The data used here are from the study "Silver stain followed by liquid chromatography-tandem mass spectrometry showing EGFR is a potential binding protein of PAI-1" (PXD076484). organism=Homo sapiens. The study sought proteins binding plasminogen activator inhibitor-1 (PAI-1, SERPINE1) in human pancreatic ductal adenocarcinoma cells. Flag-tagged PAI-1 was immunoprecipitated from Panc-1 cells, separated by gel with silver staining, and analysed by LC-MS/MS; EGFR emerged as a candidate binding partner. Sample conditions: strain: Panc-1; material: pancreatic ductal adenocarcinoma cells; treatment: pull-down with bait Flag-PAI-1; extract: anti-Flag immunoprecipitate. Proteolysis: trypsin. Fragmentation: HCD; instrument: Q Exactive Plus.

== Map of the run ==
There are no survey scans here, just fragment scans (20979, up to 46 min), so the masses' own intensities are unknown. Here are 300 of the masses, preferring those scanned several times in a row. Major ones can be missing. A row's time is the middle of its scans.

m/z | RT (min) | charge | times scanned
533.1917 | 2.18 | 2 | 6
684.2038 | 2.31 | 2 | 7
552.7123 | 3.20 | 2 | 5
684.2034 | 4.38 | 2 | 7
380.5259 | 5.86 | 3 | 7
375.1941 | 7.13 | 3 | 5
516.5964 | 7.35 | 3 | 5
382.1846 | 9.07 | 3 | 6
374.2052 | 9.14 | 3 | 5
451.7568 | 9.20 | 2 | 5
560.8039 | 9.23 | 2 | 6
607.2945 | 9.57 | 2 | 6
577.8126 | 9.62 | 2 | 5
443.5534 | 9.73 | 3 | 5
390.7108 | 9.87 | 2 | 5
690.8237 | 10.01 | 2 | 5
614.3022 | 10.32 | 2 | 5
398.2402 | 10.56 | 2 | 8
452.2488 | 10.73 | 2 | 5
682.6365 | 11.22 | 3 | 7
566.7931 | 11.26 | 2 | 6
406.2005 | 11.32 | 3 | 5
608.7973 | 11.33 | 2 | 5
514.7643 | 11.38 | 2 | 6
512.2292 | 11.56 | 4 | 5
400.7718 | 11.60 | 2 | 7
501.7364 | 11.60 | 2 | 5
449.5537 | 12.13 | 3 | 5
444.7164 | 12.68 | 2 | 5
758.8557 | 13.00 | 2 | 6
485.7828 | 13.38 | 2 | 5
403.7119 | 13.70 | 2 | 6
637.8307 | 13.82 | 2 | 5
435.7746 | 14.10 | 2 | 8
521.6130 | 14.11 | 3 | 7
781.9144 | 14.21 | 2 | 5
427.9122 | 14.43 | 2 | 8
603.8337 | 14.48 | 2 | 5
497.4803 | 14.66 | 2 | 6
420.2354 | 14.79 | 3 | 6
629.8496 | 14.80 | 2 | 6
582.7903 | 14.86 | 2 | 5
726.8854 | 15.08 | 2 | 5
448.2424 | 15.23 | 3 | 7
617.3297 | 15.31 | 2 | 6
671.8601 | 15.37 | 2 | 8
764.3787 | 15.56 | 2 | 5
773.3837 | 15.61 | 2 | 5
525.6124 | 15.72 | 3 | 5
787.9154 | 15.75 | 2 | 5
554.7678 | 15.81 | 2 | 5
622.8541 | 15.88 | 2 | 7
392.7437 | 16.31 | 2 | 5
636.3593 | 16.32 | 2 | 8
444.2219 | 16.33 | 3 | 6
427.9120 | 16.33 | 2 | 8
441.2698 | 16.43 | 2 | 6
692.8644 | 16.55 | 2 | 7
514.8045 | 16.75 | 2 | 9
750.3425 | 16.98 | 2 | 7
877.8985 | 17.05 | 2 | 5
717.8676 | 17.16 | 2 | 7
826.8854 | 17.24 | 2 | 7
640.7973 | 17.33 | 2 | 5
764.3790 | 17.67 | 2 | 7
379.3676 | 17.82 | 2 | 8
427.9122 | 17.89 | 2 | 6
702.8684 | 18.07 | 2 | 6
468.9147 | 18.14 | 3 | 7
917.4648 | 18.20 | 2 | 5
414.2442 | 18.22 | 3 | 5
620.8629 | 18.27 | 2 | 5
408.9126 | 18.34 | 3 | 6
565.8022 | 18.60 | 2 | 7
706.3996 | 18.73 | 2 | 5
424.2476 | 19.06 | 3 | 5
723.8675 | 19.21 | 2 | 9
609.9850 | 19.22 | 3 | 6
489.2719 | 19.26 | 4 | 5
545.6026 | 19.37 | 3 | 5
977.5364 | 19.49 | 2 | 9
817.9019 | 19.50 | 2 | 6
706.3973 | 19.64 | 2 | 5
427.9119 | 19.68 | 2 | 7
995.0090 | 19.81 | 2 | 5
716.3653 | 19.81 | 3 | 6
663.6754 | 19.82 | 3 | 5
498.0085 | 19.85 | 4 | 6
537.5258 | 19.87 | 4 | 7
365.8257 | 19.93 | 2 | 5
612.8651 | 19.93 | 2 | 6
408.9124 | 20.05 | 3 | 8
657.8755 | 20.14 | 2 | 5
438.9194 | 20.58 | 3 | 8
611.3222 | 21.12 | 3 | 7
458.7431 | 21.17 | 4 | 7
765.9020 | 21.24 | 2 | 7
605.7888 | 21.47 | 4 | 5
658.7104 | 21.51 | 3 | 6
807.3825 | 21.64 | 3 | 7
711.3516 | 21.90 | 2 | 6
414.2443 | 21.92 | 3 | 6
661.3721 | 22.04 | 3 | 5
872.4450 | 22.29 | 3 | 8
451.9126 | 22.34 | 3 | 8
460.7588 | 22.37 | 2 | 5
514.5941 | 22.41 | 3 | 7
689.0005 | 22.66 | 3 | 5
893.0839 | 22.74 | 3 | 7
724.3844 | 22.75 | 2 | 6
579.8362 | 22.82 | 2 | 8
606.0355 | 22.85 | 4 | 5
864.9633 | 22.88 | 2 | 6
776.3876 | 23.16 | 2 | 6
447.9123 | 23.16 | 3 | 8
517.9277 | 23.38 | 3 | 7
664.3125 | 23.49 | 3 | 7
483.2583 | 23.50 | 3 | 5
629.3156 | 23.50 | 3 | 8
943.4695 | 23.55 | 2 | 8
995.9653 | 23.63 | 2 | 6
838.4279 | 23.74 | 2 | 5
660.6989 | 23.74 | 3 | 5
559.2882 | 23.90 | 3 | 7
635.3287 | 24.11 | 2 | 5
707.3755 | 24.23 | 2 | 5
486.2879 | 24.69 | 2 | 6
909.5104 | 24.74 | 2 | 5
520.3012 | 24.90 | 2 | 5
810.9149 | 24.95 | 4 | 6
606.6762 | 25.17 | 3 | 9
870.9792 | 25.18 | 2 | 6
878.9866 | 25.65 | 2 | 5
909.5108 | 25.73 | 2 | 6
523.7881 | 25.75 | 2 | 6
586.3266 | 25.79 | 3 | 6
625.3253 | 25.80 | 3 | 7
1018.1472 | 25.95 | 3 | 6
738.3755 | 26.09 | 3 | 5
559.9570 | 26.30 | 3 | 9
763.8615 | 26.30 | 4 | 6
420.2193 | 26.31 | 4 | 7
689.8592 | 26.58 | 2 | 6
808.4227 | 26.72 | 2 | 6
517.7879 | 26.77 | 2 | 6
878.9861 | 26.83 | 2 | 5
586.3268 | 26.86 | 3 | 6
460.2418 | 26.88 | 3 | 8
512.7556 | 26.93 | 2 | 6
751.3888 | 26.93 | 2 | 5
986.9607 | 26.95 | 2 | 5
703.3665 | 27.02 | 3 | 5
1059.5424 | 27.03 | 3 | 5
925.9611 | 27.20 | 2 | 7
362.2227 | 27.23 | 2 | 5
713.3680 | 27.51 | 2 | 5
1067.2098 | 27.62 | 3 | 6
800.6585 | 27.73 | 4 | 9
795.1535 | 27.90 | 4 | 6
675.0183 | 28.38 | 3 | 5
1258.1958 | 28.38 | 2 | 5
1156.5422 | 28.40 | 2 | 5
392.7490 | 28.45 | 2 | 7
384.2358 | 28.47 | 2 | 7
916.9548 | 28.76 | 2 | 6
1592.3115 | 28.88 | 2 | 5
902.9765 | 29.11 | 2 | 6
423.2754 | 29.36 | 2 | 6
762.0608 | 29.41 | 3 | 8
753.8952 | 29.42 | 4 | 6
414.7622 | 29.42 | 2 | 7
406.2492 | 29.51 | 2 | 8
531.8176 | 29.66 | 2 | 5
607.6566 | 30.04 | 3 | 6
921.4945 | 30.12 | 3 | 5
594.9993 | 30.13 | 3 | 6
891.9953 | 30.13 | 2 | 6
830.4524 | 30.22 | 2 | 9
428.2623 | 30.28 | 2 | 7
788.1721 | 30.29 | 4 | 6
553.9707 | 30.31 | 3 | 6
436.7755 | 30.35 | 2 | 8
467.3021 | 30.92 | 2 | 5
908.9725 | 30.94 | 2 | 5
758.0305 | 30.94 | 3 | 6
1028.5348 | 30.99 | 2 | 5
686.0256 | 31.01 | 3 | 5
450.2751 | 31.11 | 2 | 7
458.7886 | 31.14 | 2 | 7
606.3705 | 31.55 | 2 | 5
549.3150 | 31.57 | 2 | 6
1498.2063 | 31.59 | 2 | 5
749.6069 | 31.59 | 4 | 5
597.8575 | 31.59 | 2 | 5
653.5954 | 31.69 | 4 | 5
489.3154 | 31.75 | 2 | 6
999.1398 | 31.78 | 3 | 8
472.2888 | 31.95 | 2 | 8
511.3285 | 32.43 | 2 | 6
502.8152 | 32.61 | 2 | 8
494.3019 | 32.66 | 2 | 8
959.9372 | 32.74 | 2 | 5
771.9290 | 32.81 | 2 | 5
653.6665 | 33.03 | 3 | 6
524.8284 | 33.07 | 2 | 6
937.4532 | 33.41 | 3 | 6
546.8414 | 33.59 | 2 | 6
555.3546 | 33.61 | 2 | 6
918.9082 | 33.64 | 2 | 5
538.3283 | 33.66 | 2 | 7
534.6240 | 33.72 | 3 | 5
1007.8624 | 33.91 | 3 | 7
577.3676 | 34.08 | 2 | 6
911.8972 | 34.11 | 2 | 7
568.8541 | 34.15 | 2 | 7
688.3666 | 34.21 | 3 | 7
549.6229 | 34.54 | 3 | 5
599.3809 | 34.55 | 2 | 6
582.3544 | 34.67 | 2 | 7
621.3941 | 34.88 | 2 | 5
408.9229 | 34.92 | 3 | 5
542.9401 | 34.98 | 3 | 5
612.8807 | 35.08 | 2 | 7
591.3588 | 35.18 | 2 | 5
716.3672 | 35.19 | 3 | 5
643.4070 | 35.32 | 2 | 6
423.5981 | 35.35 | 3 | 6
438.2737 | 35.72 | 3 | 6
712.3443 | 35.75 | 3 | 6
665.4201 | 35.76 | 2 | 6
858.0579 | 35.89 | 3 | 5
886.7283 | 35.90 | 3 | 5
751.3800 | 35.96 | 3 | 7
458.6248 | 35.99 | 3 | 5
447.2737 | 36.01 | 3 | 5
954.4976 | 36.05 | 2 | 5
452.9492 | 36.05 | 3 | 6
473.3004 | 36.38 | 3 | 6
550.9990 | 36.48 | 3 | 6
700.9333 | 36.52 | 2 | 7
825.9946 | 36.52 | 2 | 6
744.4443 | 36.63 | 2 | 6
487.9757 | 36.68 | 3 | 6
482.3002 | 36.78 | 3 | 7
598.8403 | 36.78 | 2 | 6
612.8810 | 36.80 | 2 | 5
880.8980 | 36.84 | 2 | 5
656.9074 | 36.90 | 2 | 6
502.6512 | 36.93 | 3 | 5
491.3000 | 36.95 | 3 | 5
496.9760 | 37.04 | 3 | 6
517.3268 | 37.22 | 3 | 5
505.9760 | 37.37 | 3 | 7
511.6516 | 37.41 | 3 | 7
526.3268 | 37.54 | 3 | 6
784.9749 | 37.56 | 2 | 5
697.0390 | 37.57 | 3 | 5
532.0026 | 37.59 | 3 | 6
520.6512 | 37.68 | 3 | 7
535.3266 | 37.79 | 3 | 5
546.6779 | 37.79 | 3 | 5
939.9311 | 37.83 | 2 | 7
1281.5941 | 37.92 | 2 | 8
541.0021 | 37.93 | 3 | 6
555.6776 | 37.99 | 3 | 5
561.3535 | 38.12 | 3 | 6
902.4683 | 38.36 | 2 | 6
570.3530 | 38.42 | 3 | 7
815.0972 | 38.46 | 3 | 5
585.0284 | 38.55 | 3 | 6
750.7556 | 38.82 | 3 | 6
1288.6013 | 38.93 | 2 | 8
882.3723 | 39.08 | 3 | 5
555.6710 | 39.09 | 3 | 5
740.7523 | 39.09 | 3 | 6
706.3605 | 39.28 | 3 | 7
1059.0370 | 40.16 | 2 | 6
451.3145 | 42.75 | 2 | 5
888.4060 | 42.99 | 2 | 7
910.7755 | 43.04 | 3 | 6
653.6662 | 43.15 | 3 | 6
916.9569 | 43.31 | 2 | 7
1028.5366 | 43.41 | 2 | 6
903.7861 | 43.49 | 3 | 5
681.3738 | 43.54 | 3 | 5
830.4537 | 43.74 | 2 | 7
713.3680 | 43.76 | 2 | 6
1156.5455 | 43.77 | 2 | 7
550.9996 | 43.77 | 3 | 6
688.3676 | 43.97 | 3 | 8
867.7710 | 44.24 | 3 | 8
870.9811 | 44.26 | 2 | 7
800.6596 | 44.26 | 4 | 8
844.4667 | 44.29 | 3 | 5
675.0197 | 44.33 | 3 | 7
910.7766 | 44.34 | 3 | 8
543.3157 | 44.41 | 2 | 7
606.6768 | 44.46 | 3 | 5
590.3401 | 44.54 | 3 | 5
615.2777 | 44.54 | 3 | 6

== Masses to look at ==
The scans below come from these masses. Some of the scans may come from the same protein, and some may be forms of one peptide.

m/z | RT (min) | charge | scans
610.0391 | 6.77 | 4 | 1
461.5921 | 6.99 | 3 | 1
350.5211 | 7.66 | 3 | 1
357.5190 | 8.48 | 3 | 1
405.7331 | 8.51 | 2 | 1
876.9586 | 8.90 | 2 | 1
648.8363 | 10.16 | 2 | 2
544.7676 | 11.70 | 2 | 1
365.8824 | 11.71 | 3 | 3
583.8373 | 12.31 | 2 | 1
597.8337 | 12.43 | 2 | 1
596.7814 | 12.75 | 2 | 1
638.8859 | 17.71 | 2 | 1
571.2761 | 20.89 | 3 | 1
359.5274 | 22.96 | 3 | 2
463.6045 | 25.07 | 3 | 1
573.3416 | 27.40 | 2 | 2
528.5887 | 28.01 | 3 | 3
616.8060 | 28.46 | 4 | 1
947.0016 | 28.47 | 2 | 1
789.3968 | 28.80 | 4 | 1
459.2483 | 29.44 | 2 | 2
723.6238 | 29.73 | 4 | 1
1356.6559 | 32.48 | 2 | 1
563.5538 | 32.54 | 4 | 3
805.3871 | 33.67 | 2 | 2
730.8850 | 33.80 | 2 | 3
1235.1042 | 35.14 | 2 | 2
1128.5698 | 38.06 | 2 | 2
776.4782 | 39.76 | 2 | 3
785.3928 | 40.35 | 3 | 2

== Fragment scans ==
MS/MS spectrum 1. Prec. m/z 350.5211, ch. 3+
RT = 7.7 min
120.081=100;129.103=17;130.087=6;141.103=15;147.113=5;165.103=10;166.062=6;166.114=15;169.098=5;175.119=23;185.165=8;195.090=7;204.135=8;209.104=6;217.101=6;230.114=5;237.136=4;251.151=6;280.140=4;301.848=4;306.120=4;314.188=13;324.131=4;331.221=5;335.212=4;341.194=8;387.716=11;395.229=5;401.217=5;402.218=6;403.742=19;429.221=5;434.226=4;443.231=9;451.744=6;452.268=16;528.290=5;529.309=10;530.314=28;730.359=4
Ranked matches: {"FQTQVDRR": "98%"}
Matched peaks: 120.08 -> Imm-F, 166.11 -> y2++, 175.12 -> y1+, 230.11 -> internal-QT, 331.22 -> y2+, 387.72 -> y6++, 429.22 -> y3-NH3+, 443.23 -> y7-NH3++, 451.74 -> y7++, 528.29 -> y4-NH3+

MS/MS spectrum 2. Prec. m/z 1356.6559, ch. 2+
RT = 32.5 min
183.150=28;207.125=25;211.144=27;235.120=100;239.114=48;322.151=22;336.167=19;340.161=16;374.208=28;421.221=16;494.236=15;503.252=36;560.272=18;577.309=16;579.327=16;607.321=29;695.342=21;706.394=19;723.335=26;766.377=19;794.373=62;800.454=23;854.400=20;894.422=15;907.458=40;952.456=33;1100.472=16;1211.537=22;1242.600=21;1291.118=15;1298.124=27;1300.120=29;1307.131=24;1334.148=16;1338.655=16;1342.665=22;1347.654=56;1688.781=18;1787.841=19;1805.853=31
Ranked matches: no peptide assigned

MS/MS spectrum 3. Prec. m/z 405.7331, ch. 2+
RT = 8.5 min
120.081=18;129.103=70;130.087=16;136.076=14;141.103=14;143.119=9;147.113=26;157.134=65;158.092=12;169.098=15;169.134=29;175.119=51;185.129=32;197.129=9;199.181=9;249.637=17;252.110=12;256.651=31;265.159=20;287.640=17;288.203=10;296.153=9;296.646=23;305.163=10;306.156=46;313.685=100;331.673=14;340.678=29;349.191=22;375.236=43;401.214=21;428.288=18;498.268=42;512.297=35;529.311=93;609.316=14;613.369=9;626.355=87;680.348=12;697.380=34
Ranked matches: {"LANHSLR": "99%"}
Matched peaks: 157.13 -> a2+, 158.09 -> y1-NH3+, 175.12 -> y1+, 185.13 -> b2+, 256.65 -> y4++, 288.20 -> y2+, 305.16 -> y5-NH3++, 340.68 -> y6-NH3++, 349.19 -> y6++, 375.24 -> y3+, 512.30 -> y4+, 609.32 -> y5-NH3+, 680.35 -> y6-NH3+, 697.38 -> y6+

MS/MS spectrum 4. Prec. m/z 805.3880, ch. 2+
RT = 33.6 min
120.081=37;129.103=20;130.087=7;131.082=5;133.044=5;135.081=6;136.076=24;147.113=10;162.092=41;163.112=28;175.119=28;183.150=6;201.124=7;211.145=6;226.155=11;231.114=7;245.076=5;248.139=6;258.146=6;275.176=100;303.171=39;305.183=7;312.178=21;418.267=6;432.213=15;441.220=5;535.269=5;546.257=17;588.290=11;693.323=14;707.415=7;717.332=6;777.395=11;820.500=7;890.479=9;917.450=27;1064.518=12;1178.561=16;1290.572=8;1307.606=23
Ranked matches: {"(+26)-LYENFISEFEHR": "85%", "none of these": "15%"}
Matched peaks: 120.08 -> Imm-F, 136.08 -> Imm-Y, 175.12 -> y1+, 201.12 -> internal-IS, 275.18 -> a2+, 303.17 -> b2+, 312.18 -> y2+, 432.21 -> b3+, 441.22 -> y3+, 546.26 -> b4+, 588.29 -> y4+, 693.32 -> b5+, 717.33 -> y5+, 917.45 -> y7+, 1064.52 -> y8+, 1178.56 -> y9+, 1290.57 -> y10-NH3+, 1307.61 -> y10+

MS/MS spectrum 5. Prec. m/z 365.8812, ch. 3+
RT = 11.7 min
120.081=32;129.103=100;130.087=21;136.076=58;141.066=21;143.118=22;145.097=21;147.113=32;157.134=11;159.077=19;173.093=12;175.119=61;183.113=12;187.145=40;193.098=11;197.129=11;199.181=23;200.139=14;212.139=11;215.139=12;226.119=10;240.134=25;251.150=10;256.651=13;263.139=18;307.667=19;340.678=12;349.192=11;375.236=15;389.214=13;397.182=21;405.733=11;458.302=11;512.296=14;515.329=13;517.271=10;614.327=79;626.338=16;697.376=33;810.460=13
Compared with scan 3, this peptide measures about 285.17 Da heavier. Shared peaks include scan 3's y1+, y3+, y4+, y4++, y6+ and y6++.
Ranked matches: {"ATLLANHSLR": "99%"}
Matched peaks: 145.10 -> a2+, 173.09 -> b2+, 175.12 -> y1+, 256.65 -> y4++, 340.68 -> y6-NH3++, 349.19 -> y6++, 375.24 -> y3+, 405.73 -> y7++, 512.30 -> y4+, 626.34 -> y5+, 697.38 -> y6+, 810.46 -> y7+

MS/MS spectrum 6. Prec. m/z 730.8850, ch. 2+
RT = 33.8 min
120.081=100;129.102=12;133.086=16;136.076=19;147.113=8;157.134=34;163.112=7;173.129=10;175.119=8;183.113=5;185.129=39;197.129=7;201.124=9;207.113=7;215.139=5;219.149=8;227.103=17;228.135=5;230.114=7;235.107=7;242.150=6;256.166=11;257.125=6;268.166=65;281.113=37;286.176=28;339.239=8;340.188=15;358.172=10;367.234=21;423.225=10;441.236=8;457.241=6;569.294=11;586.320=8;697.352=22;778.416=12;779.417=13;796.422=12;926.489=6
Ranked matches: none found

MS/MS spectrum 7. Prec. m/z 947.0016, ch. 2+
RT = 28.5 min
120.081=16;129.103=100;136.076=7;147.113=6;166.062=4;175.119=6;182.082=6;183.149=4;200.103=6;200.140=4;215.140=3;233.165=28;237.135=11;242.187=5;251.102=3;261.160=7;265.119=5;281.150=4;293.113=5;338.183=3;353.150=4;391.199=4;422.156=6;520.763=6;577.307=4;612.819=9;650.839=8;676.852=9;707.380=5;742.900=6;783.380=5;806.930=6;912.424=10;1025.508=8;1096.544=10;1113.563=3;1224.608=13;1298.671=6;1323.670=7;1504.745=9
Ranked matches: {"FIKPLSNAYHELAQVY": "90%"}
Matched peaks: 120.08 -> Imm-F, 136.08 -> Imm-Y, 182.08 -> y1+, 233.17 -> a2+, 261.16 -> b2+, 281.15 -> y2+, 391.20 -> y3-H2O+, 577.31 -> b10-H2O++, 650.84 -> b11++, 707.38 -> b12++, 742.90 -> b13++, 806.93 -> b14++, 1504.75 -> y13+

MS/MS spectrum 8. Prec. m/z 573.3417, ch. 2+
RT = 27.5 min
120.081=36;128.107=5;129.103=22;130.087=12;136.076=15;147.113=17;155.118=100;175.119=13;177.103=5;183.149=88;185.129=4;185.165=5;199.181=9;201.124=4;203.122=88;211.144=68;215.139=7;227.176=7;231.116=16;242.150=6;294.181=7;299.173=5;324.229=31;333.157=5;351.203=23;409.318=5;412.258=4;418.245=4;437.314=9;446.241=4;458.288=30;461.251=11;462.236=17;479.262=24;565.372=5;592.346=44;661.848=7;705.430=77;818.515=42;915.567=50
Ranked matches: {"VMPLIIQGFK": "99%"}
Matched peaks: 120.08 -> Imm-F, 129.10 -> y1-H2O+, 130.09 -> y1-NH3+, 147.11 -> y1+, 183.15 -> internal-PL-CO, 199.18 -> internal-LI-CO, 203.12 -> a2+, 211.14 -> internal-PL, 227.18 -> internal-LI, 231.12 -> b2+, 242.15 -> internal-IQ, 294.18 -> y2+, 299.17 -> internal-IQG, 324.23 -> internal-PLI, 333.16 -> internal-QGF, 351.20 -> y3+, 412.26 -> internal-IIQG, 437.31 -> internal-PLII, 446.24 -> internal-IQGF, 458.29 -> y8++, 461.25 -> y4-H2O+, 462.24 -> y4-NH3+, 479.26 -> y4+, 565.37 -> internal-PLIIQ, 592.35 -> y5+, 705.43 -> y6+, 818.52 -> y7+, 915.57 -> y8+

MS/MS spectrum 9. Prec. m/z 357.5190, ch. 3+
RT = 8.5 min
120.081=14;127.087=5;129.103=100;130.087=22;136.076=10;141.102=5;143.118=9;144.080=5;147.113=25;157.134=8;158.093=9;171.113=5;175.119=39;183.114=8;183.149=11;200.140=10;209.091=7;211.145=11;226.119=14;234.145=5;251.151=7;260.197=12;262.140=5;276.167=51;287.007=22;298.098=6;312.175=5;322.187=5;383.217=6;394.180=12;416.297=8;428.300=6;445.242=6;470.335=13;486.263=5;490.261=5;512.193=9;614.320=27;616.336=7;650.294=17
Ranked matches: {"VALHC(cam)VDTR": "99%"}
Matched peaks: 143.12 -> a2+, 158.09 -> y1-NH3+, 171.11 -> b2+, 175.12 -> y1+, 276.17 -> y2+, 322.19 -> internal-ALH, 394.18 -> y6++, 490.26 -> y4+, 512.19 -> internal-HC(cam)VD, 650.29 -> y5+

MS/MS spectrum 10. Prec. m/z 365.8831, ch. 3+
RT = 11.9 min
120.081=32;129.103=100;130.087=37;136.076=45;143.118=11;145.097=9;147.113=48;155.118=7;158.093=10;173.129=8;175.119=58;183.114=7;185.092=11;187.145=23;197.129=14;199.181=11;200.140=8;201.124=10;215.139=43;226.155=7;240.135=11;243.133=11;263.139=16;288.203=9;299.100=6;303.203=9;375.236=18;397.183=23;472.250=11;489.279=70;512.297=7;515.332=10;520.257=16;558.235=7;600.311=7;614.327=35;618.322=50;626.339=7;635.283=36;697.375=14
Same precursor as scan 5 and at about the same time. The peaks in common include scan 5's y1+, y3+, y4+, y5+ and y6+.
Ranked matches: {"ATLLANHSLR": "90%"}
Matched peaks: 145.10 -> a2+, 158.09 -> y1-NH3+, 175.12 -> y1+, 288.20 -> y2+, 375.24 -> y3+, 512.30 -> y4+, 626.34 -> y5+, 697.38 -> y6+

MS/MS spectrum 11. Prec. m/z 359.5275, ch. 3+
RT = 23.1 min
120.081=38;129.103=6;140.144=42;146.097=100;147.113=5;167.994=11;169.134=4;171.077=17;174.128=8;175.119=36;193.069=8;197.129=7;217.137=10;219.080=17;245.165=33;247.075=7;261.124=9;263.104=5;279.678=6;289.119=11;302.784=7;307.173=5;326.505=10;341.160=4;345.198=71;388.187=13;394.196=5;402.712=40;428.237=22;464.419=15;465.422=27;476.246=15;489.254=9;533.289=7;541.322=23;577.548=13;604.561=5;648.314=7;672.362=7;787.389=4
Ranked matches: {"RRDMVEAAK at M+1": "25%", "none of these": "75%"}
Matched peaks: 129.10 -> y1-H2O+, 147.11 -> y1+, 394.20 -> b6++, 428.24 -> b3+, 787.39 -> b6+

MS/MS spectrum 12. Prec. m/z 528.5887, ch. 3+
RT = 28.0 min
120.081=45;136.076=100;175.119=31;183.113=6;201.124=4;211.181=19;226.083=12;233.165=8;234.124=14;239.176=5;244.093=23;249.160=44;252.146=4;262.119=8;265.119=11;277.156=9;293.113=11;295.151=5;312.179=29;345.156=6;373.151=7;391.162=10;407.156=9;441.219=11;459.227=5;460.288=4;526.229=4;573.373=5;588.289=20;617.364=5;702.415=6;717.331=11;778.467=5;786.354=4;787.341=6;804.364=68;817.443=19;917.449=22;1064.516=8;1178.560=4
Against scan 4, the neutral mass is about 26.02 Da lighter. The peaks in common include scan 4's y1+, y2+, y3+, y4+, y5+, y7+, y8+ and y9+. Shifted by that mass: scan 4's b2+ to 277.16.
Ranked matches: {"LYENFISEFEHR": "99%"}
Matched peaks: 120.08 -> Imm-F, 136.08 -> Imm-Y, 175.12 -> y1+, 183.11 -> internal-IS-H2O, 201.12 -> internal-IS, 226.08 -> internal-EN-H2O, 234.12 -> internal-NF-CO, 244.09 -> internal-EN, 249.16 -> a2+, 262.12 -> internal-NF, 265.12 -> internal-YE-CO, 277.16 -> b2+, 293.11 -> internal-YE, 295.15 -> y2-NH3+, 312.18 -> y2+, 373.15 -> internal-ENF-H2O, 391.16 -> internal-ENF, 407.16 -> internal-YEN, 441.22 -> y3+, 459.23 -> y7++, 588.29 -> y4+, 717.33 -> y5+, 786.35 -> y6-H2O+, 787.34 -> y6-NH3+, 804.36 -> y6+, 917.45 -> y7+, 1064.52 -> y8+, 1178.56 -> y9+

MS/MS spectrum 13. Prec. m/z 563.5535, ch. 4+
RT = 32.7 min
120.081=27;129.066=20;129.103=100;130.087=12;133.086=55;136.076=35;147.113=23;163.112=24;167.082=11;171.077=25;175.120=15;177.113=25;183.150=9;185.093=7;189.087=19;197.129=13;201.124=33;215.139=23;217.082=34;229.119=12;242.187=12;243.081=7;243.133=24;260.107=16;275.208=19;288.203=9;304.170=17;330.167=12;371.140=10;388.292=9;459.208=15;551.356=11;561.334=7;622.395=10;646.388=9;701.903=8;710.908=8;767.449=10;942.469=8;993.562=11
Ranked matches: {"TDLEMQIEGLKEELAYLKK": "99%"}
Matched peaks: 129.10 -> y1-H2O+, 130.09 -> y1-NH3+, 136.08 -> Imm-Y, 147.11 -> y1+, 189.09 -> a2+, 217.08 -> b2+, 275.21 -> y2+, 330.17 -> b3+, 388.29 -> y3+, 459.21 -> b4+, 551.36 -> y4+, 561.33 -> y9++, 622.40 -> y5+, 646.39 -> y11++, 701.90 -> y12-H2O++, 710.91 -> y12++, 767.45 -> y13++, 993.56 -> y8+

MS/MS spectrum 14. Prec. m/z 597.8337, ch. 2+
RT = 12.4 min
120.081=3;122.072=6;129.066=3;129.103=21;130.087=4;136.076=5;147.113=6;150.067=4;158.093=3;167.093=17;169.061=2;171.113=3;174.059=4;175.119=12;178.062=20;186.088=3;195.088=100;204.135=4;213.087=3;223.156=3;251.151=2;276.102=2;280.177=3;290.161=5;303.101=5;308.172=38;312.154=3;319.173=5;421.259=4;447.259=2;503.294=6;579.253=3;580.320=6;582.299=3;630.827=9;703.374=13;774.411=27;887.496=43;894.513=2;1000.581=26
Ranked matches: {"GHILAAEQLSR": "99%"}
Matched peaks: 158.09 -> y1-NH3+, 167.09 -> a2+, 175.12 -> y1+, 195.09 -> b2+, 223.16 -> internal-HI-CO, 251.15 -> internal-HI, 280.18 -> a3+, 290.16 -> b3-H2O+, 308.17 -> b3+, 421.26 -> b4+, 503.29 -> y4+, 703.37 -> y6+, 774.41 -> y7+, 887.50 -> y8+, 1000.58 -> y9+

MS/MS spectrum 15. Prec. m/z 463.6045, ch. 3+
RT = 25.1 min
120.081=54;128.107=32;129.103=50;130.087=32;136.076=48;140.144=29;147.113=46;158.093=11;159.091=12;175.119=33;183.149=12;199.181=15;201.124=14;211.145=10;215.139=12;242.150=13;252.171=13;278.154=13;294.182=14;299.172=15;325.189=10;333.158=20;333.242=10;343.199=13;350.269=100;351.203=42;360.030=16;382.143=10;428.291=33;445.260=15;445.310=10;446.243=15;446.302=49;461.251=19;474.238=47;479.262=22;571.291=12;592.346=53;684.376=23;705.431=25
Against scan 8, the neutral mass is about 243.12 Da heavier. Recurring here: that scan's y1+, y2+, y3+, y4+, y5+ and y6+. Moved by the same mass: scan 8's b2+ to 474.24 (b4+ here).
Ranked matches: {"DKVMPLIIQGFK": "99%"}
Matched peaks: 120.08 -> Imm-F, 129.10 -> y1-H2O+, 130.09 -> y1-NH3+, 147.11 -> y1+, 294.18 -> y2+, 299.17 -> internal-IQG, 325.19 -> b3-H2O+, 333.16 -> internal-QGF, 343.20 -> b3+, 351.20 -> y3+, 446.24 -> a4+, 461.25 -> y4-H2O+, 474.24 -> b4+, 479.26 -> y4+, 571.29 -> b5+, 592.35 -> y5+, 684.38 -> b6+, 705.43 -> y6+

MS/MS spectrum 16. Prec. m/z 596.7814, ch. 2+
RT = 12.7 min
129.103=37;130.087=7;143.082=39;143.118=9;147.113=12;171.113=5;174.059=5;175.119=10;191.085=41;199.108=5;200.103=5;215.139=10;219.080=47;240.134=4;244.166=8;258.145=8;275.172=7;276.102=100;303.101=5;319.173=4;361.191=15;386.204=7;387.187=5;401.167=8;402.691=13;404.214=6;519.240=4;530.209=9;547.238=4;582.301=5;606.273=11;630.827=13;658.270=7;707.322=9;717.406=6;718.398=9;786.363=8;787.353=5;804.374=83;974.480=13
Ranked matches: {"SMGLPTSDEQK": "99%"}
Matched peaks: 129.10 -> y1-H2O+, 130.09 -> y1-NH3+, 143.12 -> internal-GL-CO, 147.11 -> y1+, 171.11 -> internal-GL, 191.09 -> a2+, 199.11 -> internal-PT, 219.08 -> b2+, 258.15 -> y2-NH3+, 275.17 -> y2+, 276.10 -> b3+, 386.20 -> y3-H2O+, 387.19 -> y3-NH3+, 401.17 -> internal-PTSD, 402.69 -> y7++, 404.21 -> y3+, 519.24 -> y4+, 530.21 -> internal-PTSDE, 606.27 -> y5+, 658.27 -> internal-PTSDEQ, 707.32 -> y6+, 786.36 -> y7-H2O+, 787.35 -> y7-NH3+, 804.37 -> y7+, 974.48 -> y9+

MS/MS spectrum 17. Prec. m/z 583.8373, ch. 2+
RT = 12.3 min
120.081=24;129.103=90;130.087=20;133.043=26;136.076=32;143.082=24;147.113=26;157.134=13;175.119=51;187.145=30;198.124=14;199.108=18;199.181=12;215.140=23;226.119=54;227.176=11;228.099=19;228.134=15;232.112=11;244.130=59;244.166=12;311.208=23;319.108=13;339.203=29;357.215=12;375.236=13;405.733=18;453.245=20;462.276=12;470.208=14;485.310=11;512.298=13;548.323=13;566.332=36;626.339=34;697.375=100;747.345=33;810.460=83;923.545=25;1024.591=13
Relative to scan 10, this peptide measures about 71.03 Da heavier. The peaks in common include that scan's y1+, y3+, y4+, y5+ and y6+.
Ranked matches: {"AATLLANHSLR": "99%"}
Matched peaks: 143.08 -> b2+, 175.12 -> y1+, 187.15 -> internal-TL-CO, 199.18 -> internal-LL-CO, 215.14 -> internal-TL, 226.12 -> b3-H2O+, 227.18 -> internal-LL, 244.13 -> b3+, 339.20 -> b4-H2O+, 357.22 -> b4+, 375.24 -> y3+, 405.73 -> y7++, 462.28 -> y8++, 512.30 -> y4+, 548.32 -> y10++, 626.34 -> y5+, 697.38 -> y6+, 810.46 -> y7+, 923.55 -> y8+, 1024.59 -> y9+

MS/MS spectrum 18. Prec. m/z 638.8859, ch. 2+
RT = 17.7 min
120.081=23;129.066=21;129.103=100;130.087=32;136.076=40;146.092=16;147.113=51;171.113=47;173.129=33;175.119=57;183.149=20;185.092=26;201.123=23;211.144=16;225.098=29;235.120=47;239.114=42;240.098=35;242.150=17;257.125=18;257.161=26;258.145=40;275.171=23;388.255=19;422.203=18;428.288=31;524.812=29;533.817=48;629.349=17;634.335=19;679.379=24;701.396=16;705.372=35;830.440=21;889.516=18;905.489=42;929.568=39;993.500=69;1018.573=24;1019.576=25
Ranked matches: {"LPHSVLLEIQK": "99%"}
Matched peaks: 129.10 -> y1-H2O+, 130.09 -> y1-NH3+, 147.11 -> y1+, 183.15 -> a2+, 211.14 -> b2+, 257.16 -> y2-H2O+, 258.15 -> y2-NH3+, 275.17 -> y2+, 388.26 -> y3+, 524.81 -> y9-H2O++, 533.82 -> y9++, 889.52 -> b8+, 929.57 -> y8+

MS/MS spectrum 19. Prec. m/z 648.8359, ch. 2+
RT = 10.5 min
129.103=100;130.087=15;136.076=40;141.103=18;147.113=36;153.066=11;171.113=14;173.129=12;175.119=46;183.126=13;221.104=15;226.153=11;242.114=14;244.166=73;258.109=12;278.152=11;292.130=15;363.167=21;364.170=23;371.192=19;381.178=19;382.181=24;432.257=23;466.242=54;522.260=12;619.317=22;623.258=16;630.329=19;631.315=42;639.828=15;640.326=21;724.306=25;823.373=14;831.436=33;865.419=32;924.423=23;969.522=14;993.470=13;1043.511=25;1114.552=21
Ranked matches: {"(+26)-RAPDQAAEIGSR": "40%", "none of these": "60%"}
Matched peaks: 175.12 -> y1+, 183.13 -> b1+, 371.19 -> internal-AEIG, 432.26 -> y4+, 466.24 -> b4+, 522.26 -> y10++, 639.83 -> p-H2O++, 640.33 -> p-NH3++, 831.44 -> y8+, 865.42 -> b8+, 1043.51 -> y10+, 1114.55 -> y11+

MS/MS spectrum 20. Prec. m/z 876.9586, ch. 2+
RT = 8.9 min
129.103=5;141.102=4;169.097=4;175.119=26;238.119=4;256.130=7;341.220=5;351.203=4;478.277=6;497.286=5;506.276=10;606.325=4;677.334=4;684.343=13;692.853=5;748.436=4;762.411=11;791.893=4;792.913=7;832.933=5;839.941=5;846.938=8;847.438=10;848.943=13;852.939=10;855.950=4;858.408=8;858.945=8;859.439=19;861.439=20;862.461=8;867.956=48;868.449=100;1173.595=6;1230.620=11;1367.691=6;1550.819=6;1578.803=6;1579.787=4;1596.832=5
Ranked matches: {"APSIHGGSGGR(me)GVSVSSAR": "35%", "none of these": "65%"}
Matched peaks: 141.10 -> a2+, 169.10 -> b2+, 175.12 -> y1+, 238.12 -> b3-H2O+, 256.13 -> b3+, 351.20 -> b4-H2O+, 478.28 -> a5+, 506.28 -> b5+, 606.33 -> y6+, 684.34 -> y15-NH3++, 692.85 -> y15++, 762.41 -> y8+, 792.91 -> y17++, 832.93 -> y18-NH3++, 867.96 -> p-H2O++, 868.45 -> p-NH3++, 1173.60 -> y13-NH3+, 1230.62 -> y14-NH3+, 1367.69 -> y15-NH3+, 1578.80 -> b18+

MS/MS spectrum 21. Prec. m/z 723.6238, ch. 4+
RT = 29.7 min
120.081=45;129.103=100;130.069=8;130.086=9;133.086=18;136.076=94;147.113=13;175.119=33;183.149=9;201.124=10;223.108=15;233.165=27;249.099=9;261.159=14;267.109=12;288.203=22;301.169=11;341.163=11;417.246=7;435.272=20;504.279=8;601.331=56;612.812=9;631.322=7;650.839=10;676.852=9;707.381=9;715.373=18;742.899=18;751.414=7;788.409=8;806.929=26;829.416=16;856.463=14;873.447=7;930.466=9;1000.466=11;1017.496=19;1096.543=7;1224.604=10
Relative to scan 7, the neutral mass is about 998.48 Da heavier. Recurring here: scan 7's b2+, b11++, b12++, b13++ and b14++.
Ranked matches: {"FIKPLSNAYHELAQVYSTNNPSELR": "99%"}
Matched peaks: 120.08 -> Imm-F, 136.08 -> Imm-Y, 175.12 -> y1+, 201.12 -> internal-LS, 233.17 -> a2+, 249.10 -> internal-HE-H2O, 261.16 -> b2+, 267.11 -> internal-HE, 288.20 -> y2+, 301.17 -> y5++, 417.25 -> y3+, 504.28 -> y4+, 601.33 -> y5+, 650.84 -> b11++, 707.38 -> b12++, 715.37 -> y6+, 742.90 -> b13++, 806.93 -> b14++, 829.42 -> y7+, 856.46 -> b15++, 930.47 -> y8+, 1000.47 -> y9-NH3+, 1017.50 -> y9+

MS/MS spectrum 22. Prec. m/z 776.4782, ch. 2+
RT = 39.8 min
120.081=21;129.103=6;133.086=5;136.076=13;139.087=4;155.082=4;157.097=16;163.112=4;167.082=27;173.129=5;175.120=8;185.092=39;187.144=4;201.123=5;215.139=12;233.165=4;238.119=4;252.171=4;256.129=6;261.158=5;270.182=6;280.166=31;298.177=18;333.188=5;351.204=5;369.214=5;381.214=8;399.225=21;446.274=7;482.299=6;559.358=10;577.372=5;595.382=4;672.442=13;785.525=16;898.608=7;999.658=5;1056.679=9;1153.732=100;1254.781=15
Ranked matches: {"(+26)-ASITPGTILIILTGR": "85%", "none of these": "15%"}
Matched peaks: 155.08 -> internal-PG, 157.10 -> a2+, 167.08 -> b2-H2O+, 173.13 -> internal-SI-CO, 175.12 -> y1+, 185.09 -> b2+, 187.14 -> internal-IT-CO, 201.12 -> internal-SI, 215.14 -> internal-IT, 238.12 -> internal-TPG-H2O, 256.13 -> internal-TPG, 270.18 -> a3+, 280.17 -> b3-H2O+, 298.18 -> b3+, 333.19 -> y3+, 369.21 -> internal-ITPG, 381.21 -> b4-H2O+, 399.23 -> b4+, 446.27 -> y4+, 482.30 -> internal-PGTIL, 559.36 -> y5+, 577.37 -> y11++, 595.38 -> internal-PGTILI, 672.44 -> y6+, 785.53 -> y7+, 898.61 -> y8+, 999.66 -> y9+, 1056.68 -> y10+, 1153.73 -> y11+, 1254.78 -> y12+

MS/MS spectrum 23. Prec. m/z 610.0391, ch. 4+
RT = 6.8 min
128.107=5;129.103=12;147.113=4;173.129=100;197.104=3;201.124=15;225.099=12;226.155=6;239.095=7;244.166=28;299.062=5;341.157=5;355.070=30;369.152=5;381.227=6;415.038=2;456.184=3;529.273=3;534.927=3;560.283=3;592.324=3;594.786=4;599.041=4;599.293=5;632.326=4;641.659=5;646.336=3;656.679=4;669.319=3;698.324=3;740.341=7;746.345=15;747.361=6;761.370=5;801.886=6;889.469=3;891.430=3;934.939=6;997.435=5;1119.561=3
Ranked matches: {"SLGSSHSNSSSSSLTEKDQHHPK": "99%"}
Matched peaks: 129.10 -> y1-H2O+, 147.11 -> y1+, 173.13 -> a2+, 197.10 -> internal-SH-CO, 201.12 -> b2+, 225.10 -> internal-SH, 226.16 -> y2-H2O+, 244.17 -> y2+, 369.15 -> internal-GSSH, 381.23 -> y3+, 560.28 -> y9++, 646.34 -> y5+, 669.32 -> y18+++, 698.32 -> y19+++, 746.35 -> y21+++, 747.36 -> y13++, 761.37 -> y6+, 889.47 -> y7+, 891.43 -> y16++, 934.94 -> y17++, 1119.56 -> y9+

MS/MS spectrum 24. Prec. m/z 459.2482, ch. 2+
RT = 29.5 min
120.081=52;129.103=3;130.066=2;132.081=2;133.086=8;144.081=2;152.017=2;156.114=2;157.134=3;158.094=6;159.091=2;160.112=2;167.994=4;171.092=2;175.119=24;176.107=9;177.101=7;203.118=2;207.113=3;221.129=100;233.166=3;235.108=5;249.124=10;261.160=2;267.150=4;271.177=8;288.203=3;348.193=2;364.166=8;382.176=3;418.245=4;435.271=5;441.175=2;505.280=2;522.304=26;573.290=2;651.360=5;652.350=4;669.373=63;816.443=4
Ranked matches: {"TFFSFLR": "99%"}
Matched peaks: 120.08 -> Imm-F, 158.09 -> y1-NH3+, 175.12 -> y1+, 207.11 -> internal-FS-CO, 221.13 -> a2+, 233.17 -> internal-FL-CO, 235.11 -> internal-FS, 249.12 -> b2+, 261.16 -> internal-FL, 271.18 -> y2-NH3+, 288.20 -> y2+, 348.19 -> internal-SFL, 364.17 -> internal-FFS-H2O, 382.18 -> internal-FFS, 418.25 -> y3-NH3+, 435.27 -> y3+, 505.28 -> y4-NH3+, 522.30 -> y4+, 651.36 -> y5-H2O+, 652.35 -> y5-NH3+, 669.37 -> y5+, 816.44 -> y6+

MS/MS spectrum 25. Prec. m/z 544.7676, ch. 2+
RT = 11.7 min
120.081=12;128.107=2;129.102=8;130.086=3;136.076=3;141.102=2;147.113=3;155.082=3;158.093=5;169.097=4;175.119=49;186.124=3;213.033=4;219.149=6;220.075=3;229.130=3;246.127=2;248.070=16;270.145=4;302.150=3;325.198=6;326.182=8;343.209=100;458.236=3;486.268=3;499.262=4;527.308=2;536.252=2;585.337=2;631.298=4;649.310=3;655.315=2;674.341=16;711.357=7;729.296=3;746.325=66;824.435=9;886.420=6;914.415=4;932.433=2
Ranked matches: {"SC(cam)LNRDPAR": "98%"}
Matched peaks: 141.10 -> internal-PA-CO, 158.09 -> y1-NH3+, 169.10 -> internal-PA, 175.12 -> y1+, 220.08 -> a2+, 229.13 -> y2-NH3+, 248.07 -> b2+, 325.20 -> y3-H2O+, 326.18 -> y3-NH3+, 343.21 -> y3+, 458.24 -> y4+, 499.26 -> internal-LNRD, 536.25 -> p-NH3++, 631.30 -> b5+, 711.36 -> y6-NH3+, 729.30 -> b6-NH3+, 746.33 -> b6+, 824.44 -> y7-NH3+, 886.42 -> a8+, 914.42 -> b8+

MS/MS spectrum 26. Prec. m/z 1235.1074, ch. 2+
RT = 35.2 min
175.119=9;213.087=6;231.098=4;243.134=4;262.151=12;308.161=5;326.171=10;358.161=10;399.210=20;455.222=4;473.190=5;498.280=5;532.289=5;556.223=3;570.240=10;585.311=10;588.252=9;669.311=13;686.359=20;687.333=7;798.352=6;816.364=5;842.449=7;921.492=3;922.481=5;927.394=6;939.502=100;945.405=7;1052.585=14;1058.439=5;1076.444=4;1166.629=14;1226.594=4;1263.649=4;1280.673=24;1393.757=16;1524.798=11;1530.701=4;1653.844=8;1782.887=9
Ranked matches: {"ETIEDVEEMLNNLPGVTSVHSR": "99%"}
Matched peaks: 175.12 -> y1+, 213.09 -> b2-H2O+, 231.10 -> b2+, 243.13 -> internal-IE, 262.15 -> y2+, 326.17 -> b3-H2O+, 358.16 -> internal-IED, 399.21 -> y3+, 473.19 -> internal-EDVE, 498.28 -> y4+, 570.24 -> b5-H2O+, 585.31 -> y5+, 588.25 -> b5+, 669.31 -> b6-H2O+, 686.36 -> y6+, 798.35 -> b7-H2O+, 816.36 -> b7+, 842.45 -> y8+, 921.49 -> y9-H2O+, 922.48 -> y9-NH3+, 927.39 -> b8-H2O+, 939.50 -> y9+, 945.41 -> b8+, 1052.59 -> y10+, 1058.44 -> b9-H2O+, 1076.44 -> b9+, 1166.63 -> y11+, 1226.59 -> p-NH3++, 1263.65 -> y12-NH3+, 1280.67 -> y12+, 1393.76 -> y13+, 1524.80 -> y14+, 1530.70 -> b13+, 1653.84 -> y15+, 1782.89 -> y16+

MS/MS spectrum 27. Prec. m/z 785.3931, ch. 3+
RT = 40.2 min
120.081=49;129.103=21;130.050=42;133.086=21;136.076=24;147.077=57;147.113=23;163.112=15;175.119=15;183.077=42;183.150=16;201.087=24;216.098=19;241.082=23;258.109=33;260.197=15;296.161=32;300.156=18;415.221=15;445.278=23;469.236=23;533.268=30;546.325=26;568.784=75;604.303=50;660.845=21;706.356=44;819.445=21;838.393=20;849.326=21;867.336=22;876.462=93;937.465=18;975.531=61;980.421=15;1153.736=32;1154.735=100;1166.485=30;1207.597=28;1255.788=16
Ranked matches: {"LPPSQAEDVQAALVALMSQEEQ": "60%", "none of these": "40%"}
Matched peaks: 130.05 -> y1-NH3+, 147.08 -> y1+, 183.15 -> a2+, 258.11 -> y2-H2O+, 838.39 -> b8+, 937.47 -> b9+, 1207.60 -> b12+

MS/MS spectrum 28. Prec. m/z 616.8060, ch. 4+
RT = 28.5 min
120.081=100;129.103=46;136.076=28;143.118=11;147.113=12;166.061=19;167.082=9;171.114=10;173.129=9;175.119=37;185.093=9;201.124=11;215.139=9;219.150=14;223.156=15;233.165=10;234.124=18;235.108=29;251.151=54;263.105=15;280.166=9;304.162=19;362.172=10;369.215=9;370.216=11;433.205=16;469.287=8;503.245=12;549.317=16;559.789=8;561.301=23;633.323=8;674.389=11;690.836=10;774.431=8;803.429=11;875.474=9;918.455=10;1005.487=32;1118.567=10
Ranked matches: {"KGHIENPGDGLFAPLPTYSYC(cam)K": "50%", "none of these": "50%"}
Matched peaks: 120.08 -> Imm-F, 129.10 -> y1-H2O+, 136.08 -> Imm-Y, 147.11 -> y1+, 362.17 -> internal-PTY, 503.25 -> b10++, 559.79 -> b11++, 633.32 -> b12++, 1005.49 -> b10+, 1118.57 -> b11+

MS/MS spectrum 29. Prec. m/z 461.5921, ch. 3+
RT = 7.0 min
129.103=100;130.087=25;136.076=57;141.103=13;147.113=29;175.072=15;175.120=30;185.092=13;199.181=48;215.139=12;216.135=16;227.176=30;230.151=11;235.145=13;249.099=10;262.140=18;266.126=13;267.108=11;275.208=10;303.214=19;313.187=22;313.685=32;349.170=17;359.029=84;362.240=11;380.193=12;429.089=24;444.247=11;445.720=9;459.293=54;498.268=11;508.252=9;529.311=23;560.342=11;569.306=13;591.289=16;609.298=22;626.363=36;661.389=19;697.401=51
Ranked matches: {"IEHQTITTPSKK": "99%"}
Matched peaks: 129.10 -> y1-H2O+, 130.09 -> y1-NH3+, 147.11 -> y1+, 215.14 -> a2+, 230.15 -> y4++, 275.21 -> y2+, 313.19 -> internal-PSK, 362.24 -> y3+, 380.19 -> b3+, 444.25 -> internal-QTIT, 459.29 -> y4+, 508.25 -> b4+, 560.34 -> y5+, 591.29 -> b5-H2O+, 609.30 -> b5+, 661.39 -> y6+

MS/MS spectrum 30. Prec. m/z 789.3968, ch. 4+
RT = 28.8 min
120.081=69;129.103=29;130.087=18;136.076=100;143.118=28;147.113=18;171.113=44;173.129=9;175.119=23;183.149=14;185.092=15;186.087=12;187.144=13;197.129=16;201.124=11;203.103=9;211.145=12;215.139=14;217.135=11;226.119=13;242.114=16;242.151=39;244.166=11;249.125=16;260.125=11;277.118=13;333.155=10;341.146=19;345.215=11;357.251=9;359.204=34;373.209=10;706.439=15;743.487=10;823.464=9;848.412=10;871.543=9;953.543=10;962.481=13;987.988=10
Ranked matches: unknown

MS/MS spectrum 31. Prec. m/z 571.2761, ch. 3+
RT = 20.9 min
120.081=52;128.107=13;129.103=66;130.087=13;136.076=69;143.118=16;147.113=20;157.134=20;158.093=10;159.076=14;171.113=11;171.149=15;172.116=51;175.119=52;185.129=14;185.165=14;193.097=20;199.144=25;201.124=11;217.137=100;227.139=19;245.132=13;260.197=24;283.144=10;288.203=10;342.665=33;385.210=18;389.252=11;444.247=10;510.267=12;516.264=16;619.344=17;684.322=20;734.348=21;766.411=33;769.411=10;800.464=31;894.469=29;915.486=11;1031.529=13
Ranked matches: {"MLGYTDHQFTELTR": "99%"}
Matched peaks: 120.08 -> Imm-F, 136.08 -> Imm-Y, 143.12 -> internal-LG-CO, 158.09 -> y1-NH3+, 171.11 -> internal-LG, 175.12 -> y1+, 217.14 -> a2+, 245.13 -> b2+, 389.25 -> y3+, 516.26 -> y8++, 619.34 -> y5+, 734.35 -> y12++, 766.41 -> y6+, 894.47 -> y7+, 1031.53 -> y8+

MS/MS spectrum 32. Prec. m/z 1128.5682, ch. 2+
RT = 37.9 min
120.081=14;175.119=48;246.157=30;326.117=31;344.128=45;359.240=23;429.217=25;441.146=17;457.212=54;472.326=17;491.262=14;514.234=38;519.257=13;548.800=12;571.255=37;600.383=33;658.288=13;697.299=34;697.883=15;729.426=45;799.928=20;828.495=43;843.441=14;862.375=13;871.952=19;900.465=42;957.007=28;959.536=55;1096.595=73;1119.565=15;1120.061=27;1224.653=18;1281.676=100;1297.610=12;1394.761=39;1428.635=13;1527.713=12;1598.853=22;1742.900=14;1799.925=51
Ranked matches: {"C(pyrocam)TVIGGSGFLGQHMVEQLLAR": "70%", "none of these": "30%"}
Matched peaks: 120.08 -> Imm-F, 175.12 -> y1+, 246.16 -> y2+, 326.12 -> b3-H2O+, 344.13 -> b3+, 359.24 -> y3+, 429.22 -> a4+, 457.21 -> b4+, 472.33 -> y4+, 514.23 -> b5+, 571.26 -> b6+, 600.38 -> y5+, 658.29 -> b7+, 697.30 -> b8-H2O+, 697.88 -> y12++, 729.43 -> y6+, 799.93 -> y14++, 828.50 -> y7+, 843.44 -> y15++, 862.38 -> b9+, 871.95 -> y16++, 900.47 -> y17++, 957.01 -> y18++, 959.54 -> y8+, 1096.60 -> y9+, 1119.57 -> p-H2O++, 1120.06 -> p-NH3++, 1224.65 -> y10+, 1281.68 -> y11+, 1297.61 -> b13+, 1394.76 -> y12+, 1428.64 -> b14+, 1527.71 -> b15+, 1598.85 -> y14+, 1742.90 -> y16+, 1799.93 -> y17+

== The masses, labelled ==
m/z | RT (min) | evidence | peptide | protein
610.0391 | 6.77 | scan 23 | SLGSSHSNSSSSSLTEKDQHHPK | FAM76B
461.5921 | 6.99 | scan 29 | IEHQTITTPSKK | RFC3
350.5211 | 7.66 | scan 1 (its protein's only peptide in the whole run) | FQTQVDRR | SCRN2 (rests on one peptide)
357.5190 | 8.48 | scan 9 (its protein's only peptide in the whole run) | VALHC(cam)VDTR | TSKU (rests on one peptide)
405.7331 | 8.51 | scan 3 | LANHSLR | RNH1
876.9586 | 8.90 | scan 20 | APSIHGGSGGR(me)GVSVSSAR (only a guess) | KRT19 (or a close relative), if the peptide is right
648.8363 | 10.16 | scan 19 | (+26)-RAPDQAAEIGSR (only a guess) | TIMM50, if the peptide is right
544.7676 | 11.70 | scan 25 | SC(cam)LNRDPAR | TIMM50
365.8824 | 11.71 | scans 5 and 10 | ATLLANHSLR | RNH1
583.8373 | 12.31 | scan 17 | AATLLANHSLR | RNH1
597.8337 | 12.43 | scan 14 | GHILAAEQLSR | NSDHL
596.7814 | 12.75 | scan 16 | SMGLPTSDEQK | NUDC
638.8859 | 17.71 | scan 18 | LPHSVLLEIQK | PSAT1
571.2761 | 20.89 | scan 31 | MLGYTDHQFTELTR | CS
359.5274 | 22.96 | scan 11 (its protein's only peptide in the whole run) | RRDMVEAAK at M+1 (only a guess) | CFAP96, if the peptide is right (rests on one peptide)
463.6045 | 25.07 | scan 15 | DKVMPLIIQGFK | SEPHS1
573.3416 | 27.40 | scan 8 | VMPLIIQGFK | SEPHS1
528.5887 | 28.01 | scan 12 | LYENFISEFEHR | PSMD13
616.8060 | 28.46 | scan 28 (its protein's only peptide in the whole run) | KGHIENPGDGLFAPLPTYSYC(cam)K (uncertain) | DEPDC1, if the peptide is right (rests on one peptide)
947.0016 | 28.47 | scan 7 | FIKPLSNAYHELAQVY | COPS3
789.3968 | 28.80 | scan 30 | unlabelled | -
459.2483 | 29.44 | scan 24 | TFFSFLR | NUDC
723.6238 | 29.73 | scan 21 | FIKPLSNAYHELAQVYSTNNPSELR | COPS3
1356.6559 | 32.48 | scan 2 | unlabelled | -
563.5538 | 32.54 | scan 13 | TDLEMQIEGLKEELAYLKK | KRT19 (or a close relative)
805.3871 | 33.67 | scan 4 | (+26)-LYENFISEFEHR | PSMD13
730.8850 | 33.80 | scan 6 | unlabelled | -
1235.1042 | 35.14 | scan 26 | ETIEDVEEMLNNLPGVTSVHSR | PSMD13
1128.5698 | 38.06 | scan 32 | C(pyrocam)TVIGGSGFLGQHMVEQLLAR (uncertain) | NSDHL, if the peptide is right
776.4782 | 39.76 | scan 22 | (+26)-ASITPGTILIILTGR | RPL6
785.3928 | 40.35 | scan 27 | LPPSQAEDVQAALVALMSQEEQ (uncertain) | GDPGP1, if the peptide is right

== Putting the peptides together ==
- Scans 3, 5, 10 and 17: 3 peptides of Ribonuclease inhibitor (RNH1, P13489). These scans cover residues 391-401 of its 461 residues.
- Scans 4, 12 and 26: 2 peptides of 26S proteasome non-ATPase regulatory subunit 13 (PSMD13, Q9UNM6). These scans cover residues 59-70 and 133-154 of its 376 residues.
- Scans 7 and 21: 2 peptides of COP9 signalosome complex subunit 3 (COPS3, Q9UNS2). These scans cover residues 252-276 of its 423 residues.
- Scans 8 and 15: 2 peptides of Selenide, water dikinase 1 (SEPHS1, P49903). These scans cover residues 138-149 of its 392 residues.
- Scans 16 and 24: 2 peptides of Nuclear migration protein nudC (NUDC, Q9Y266). These scans cover residues 31-37 and 298-308 of its 331 residues.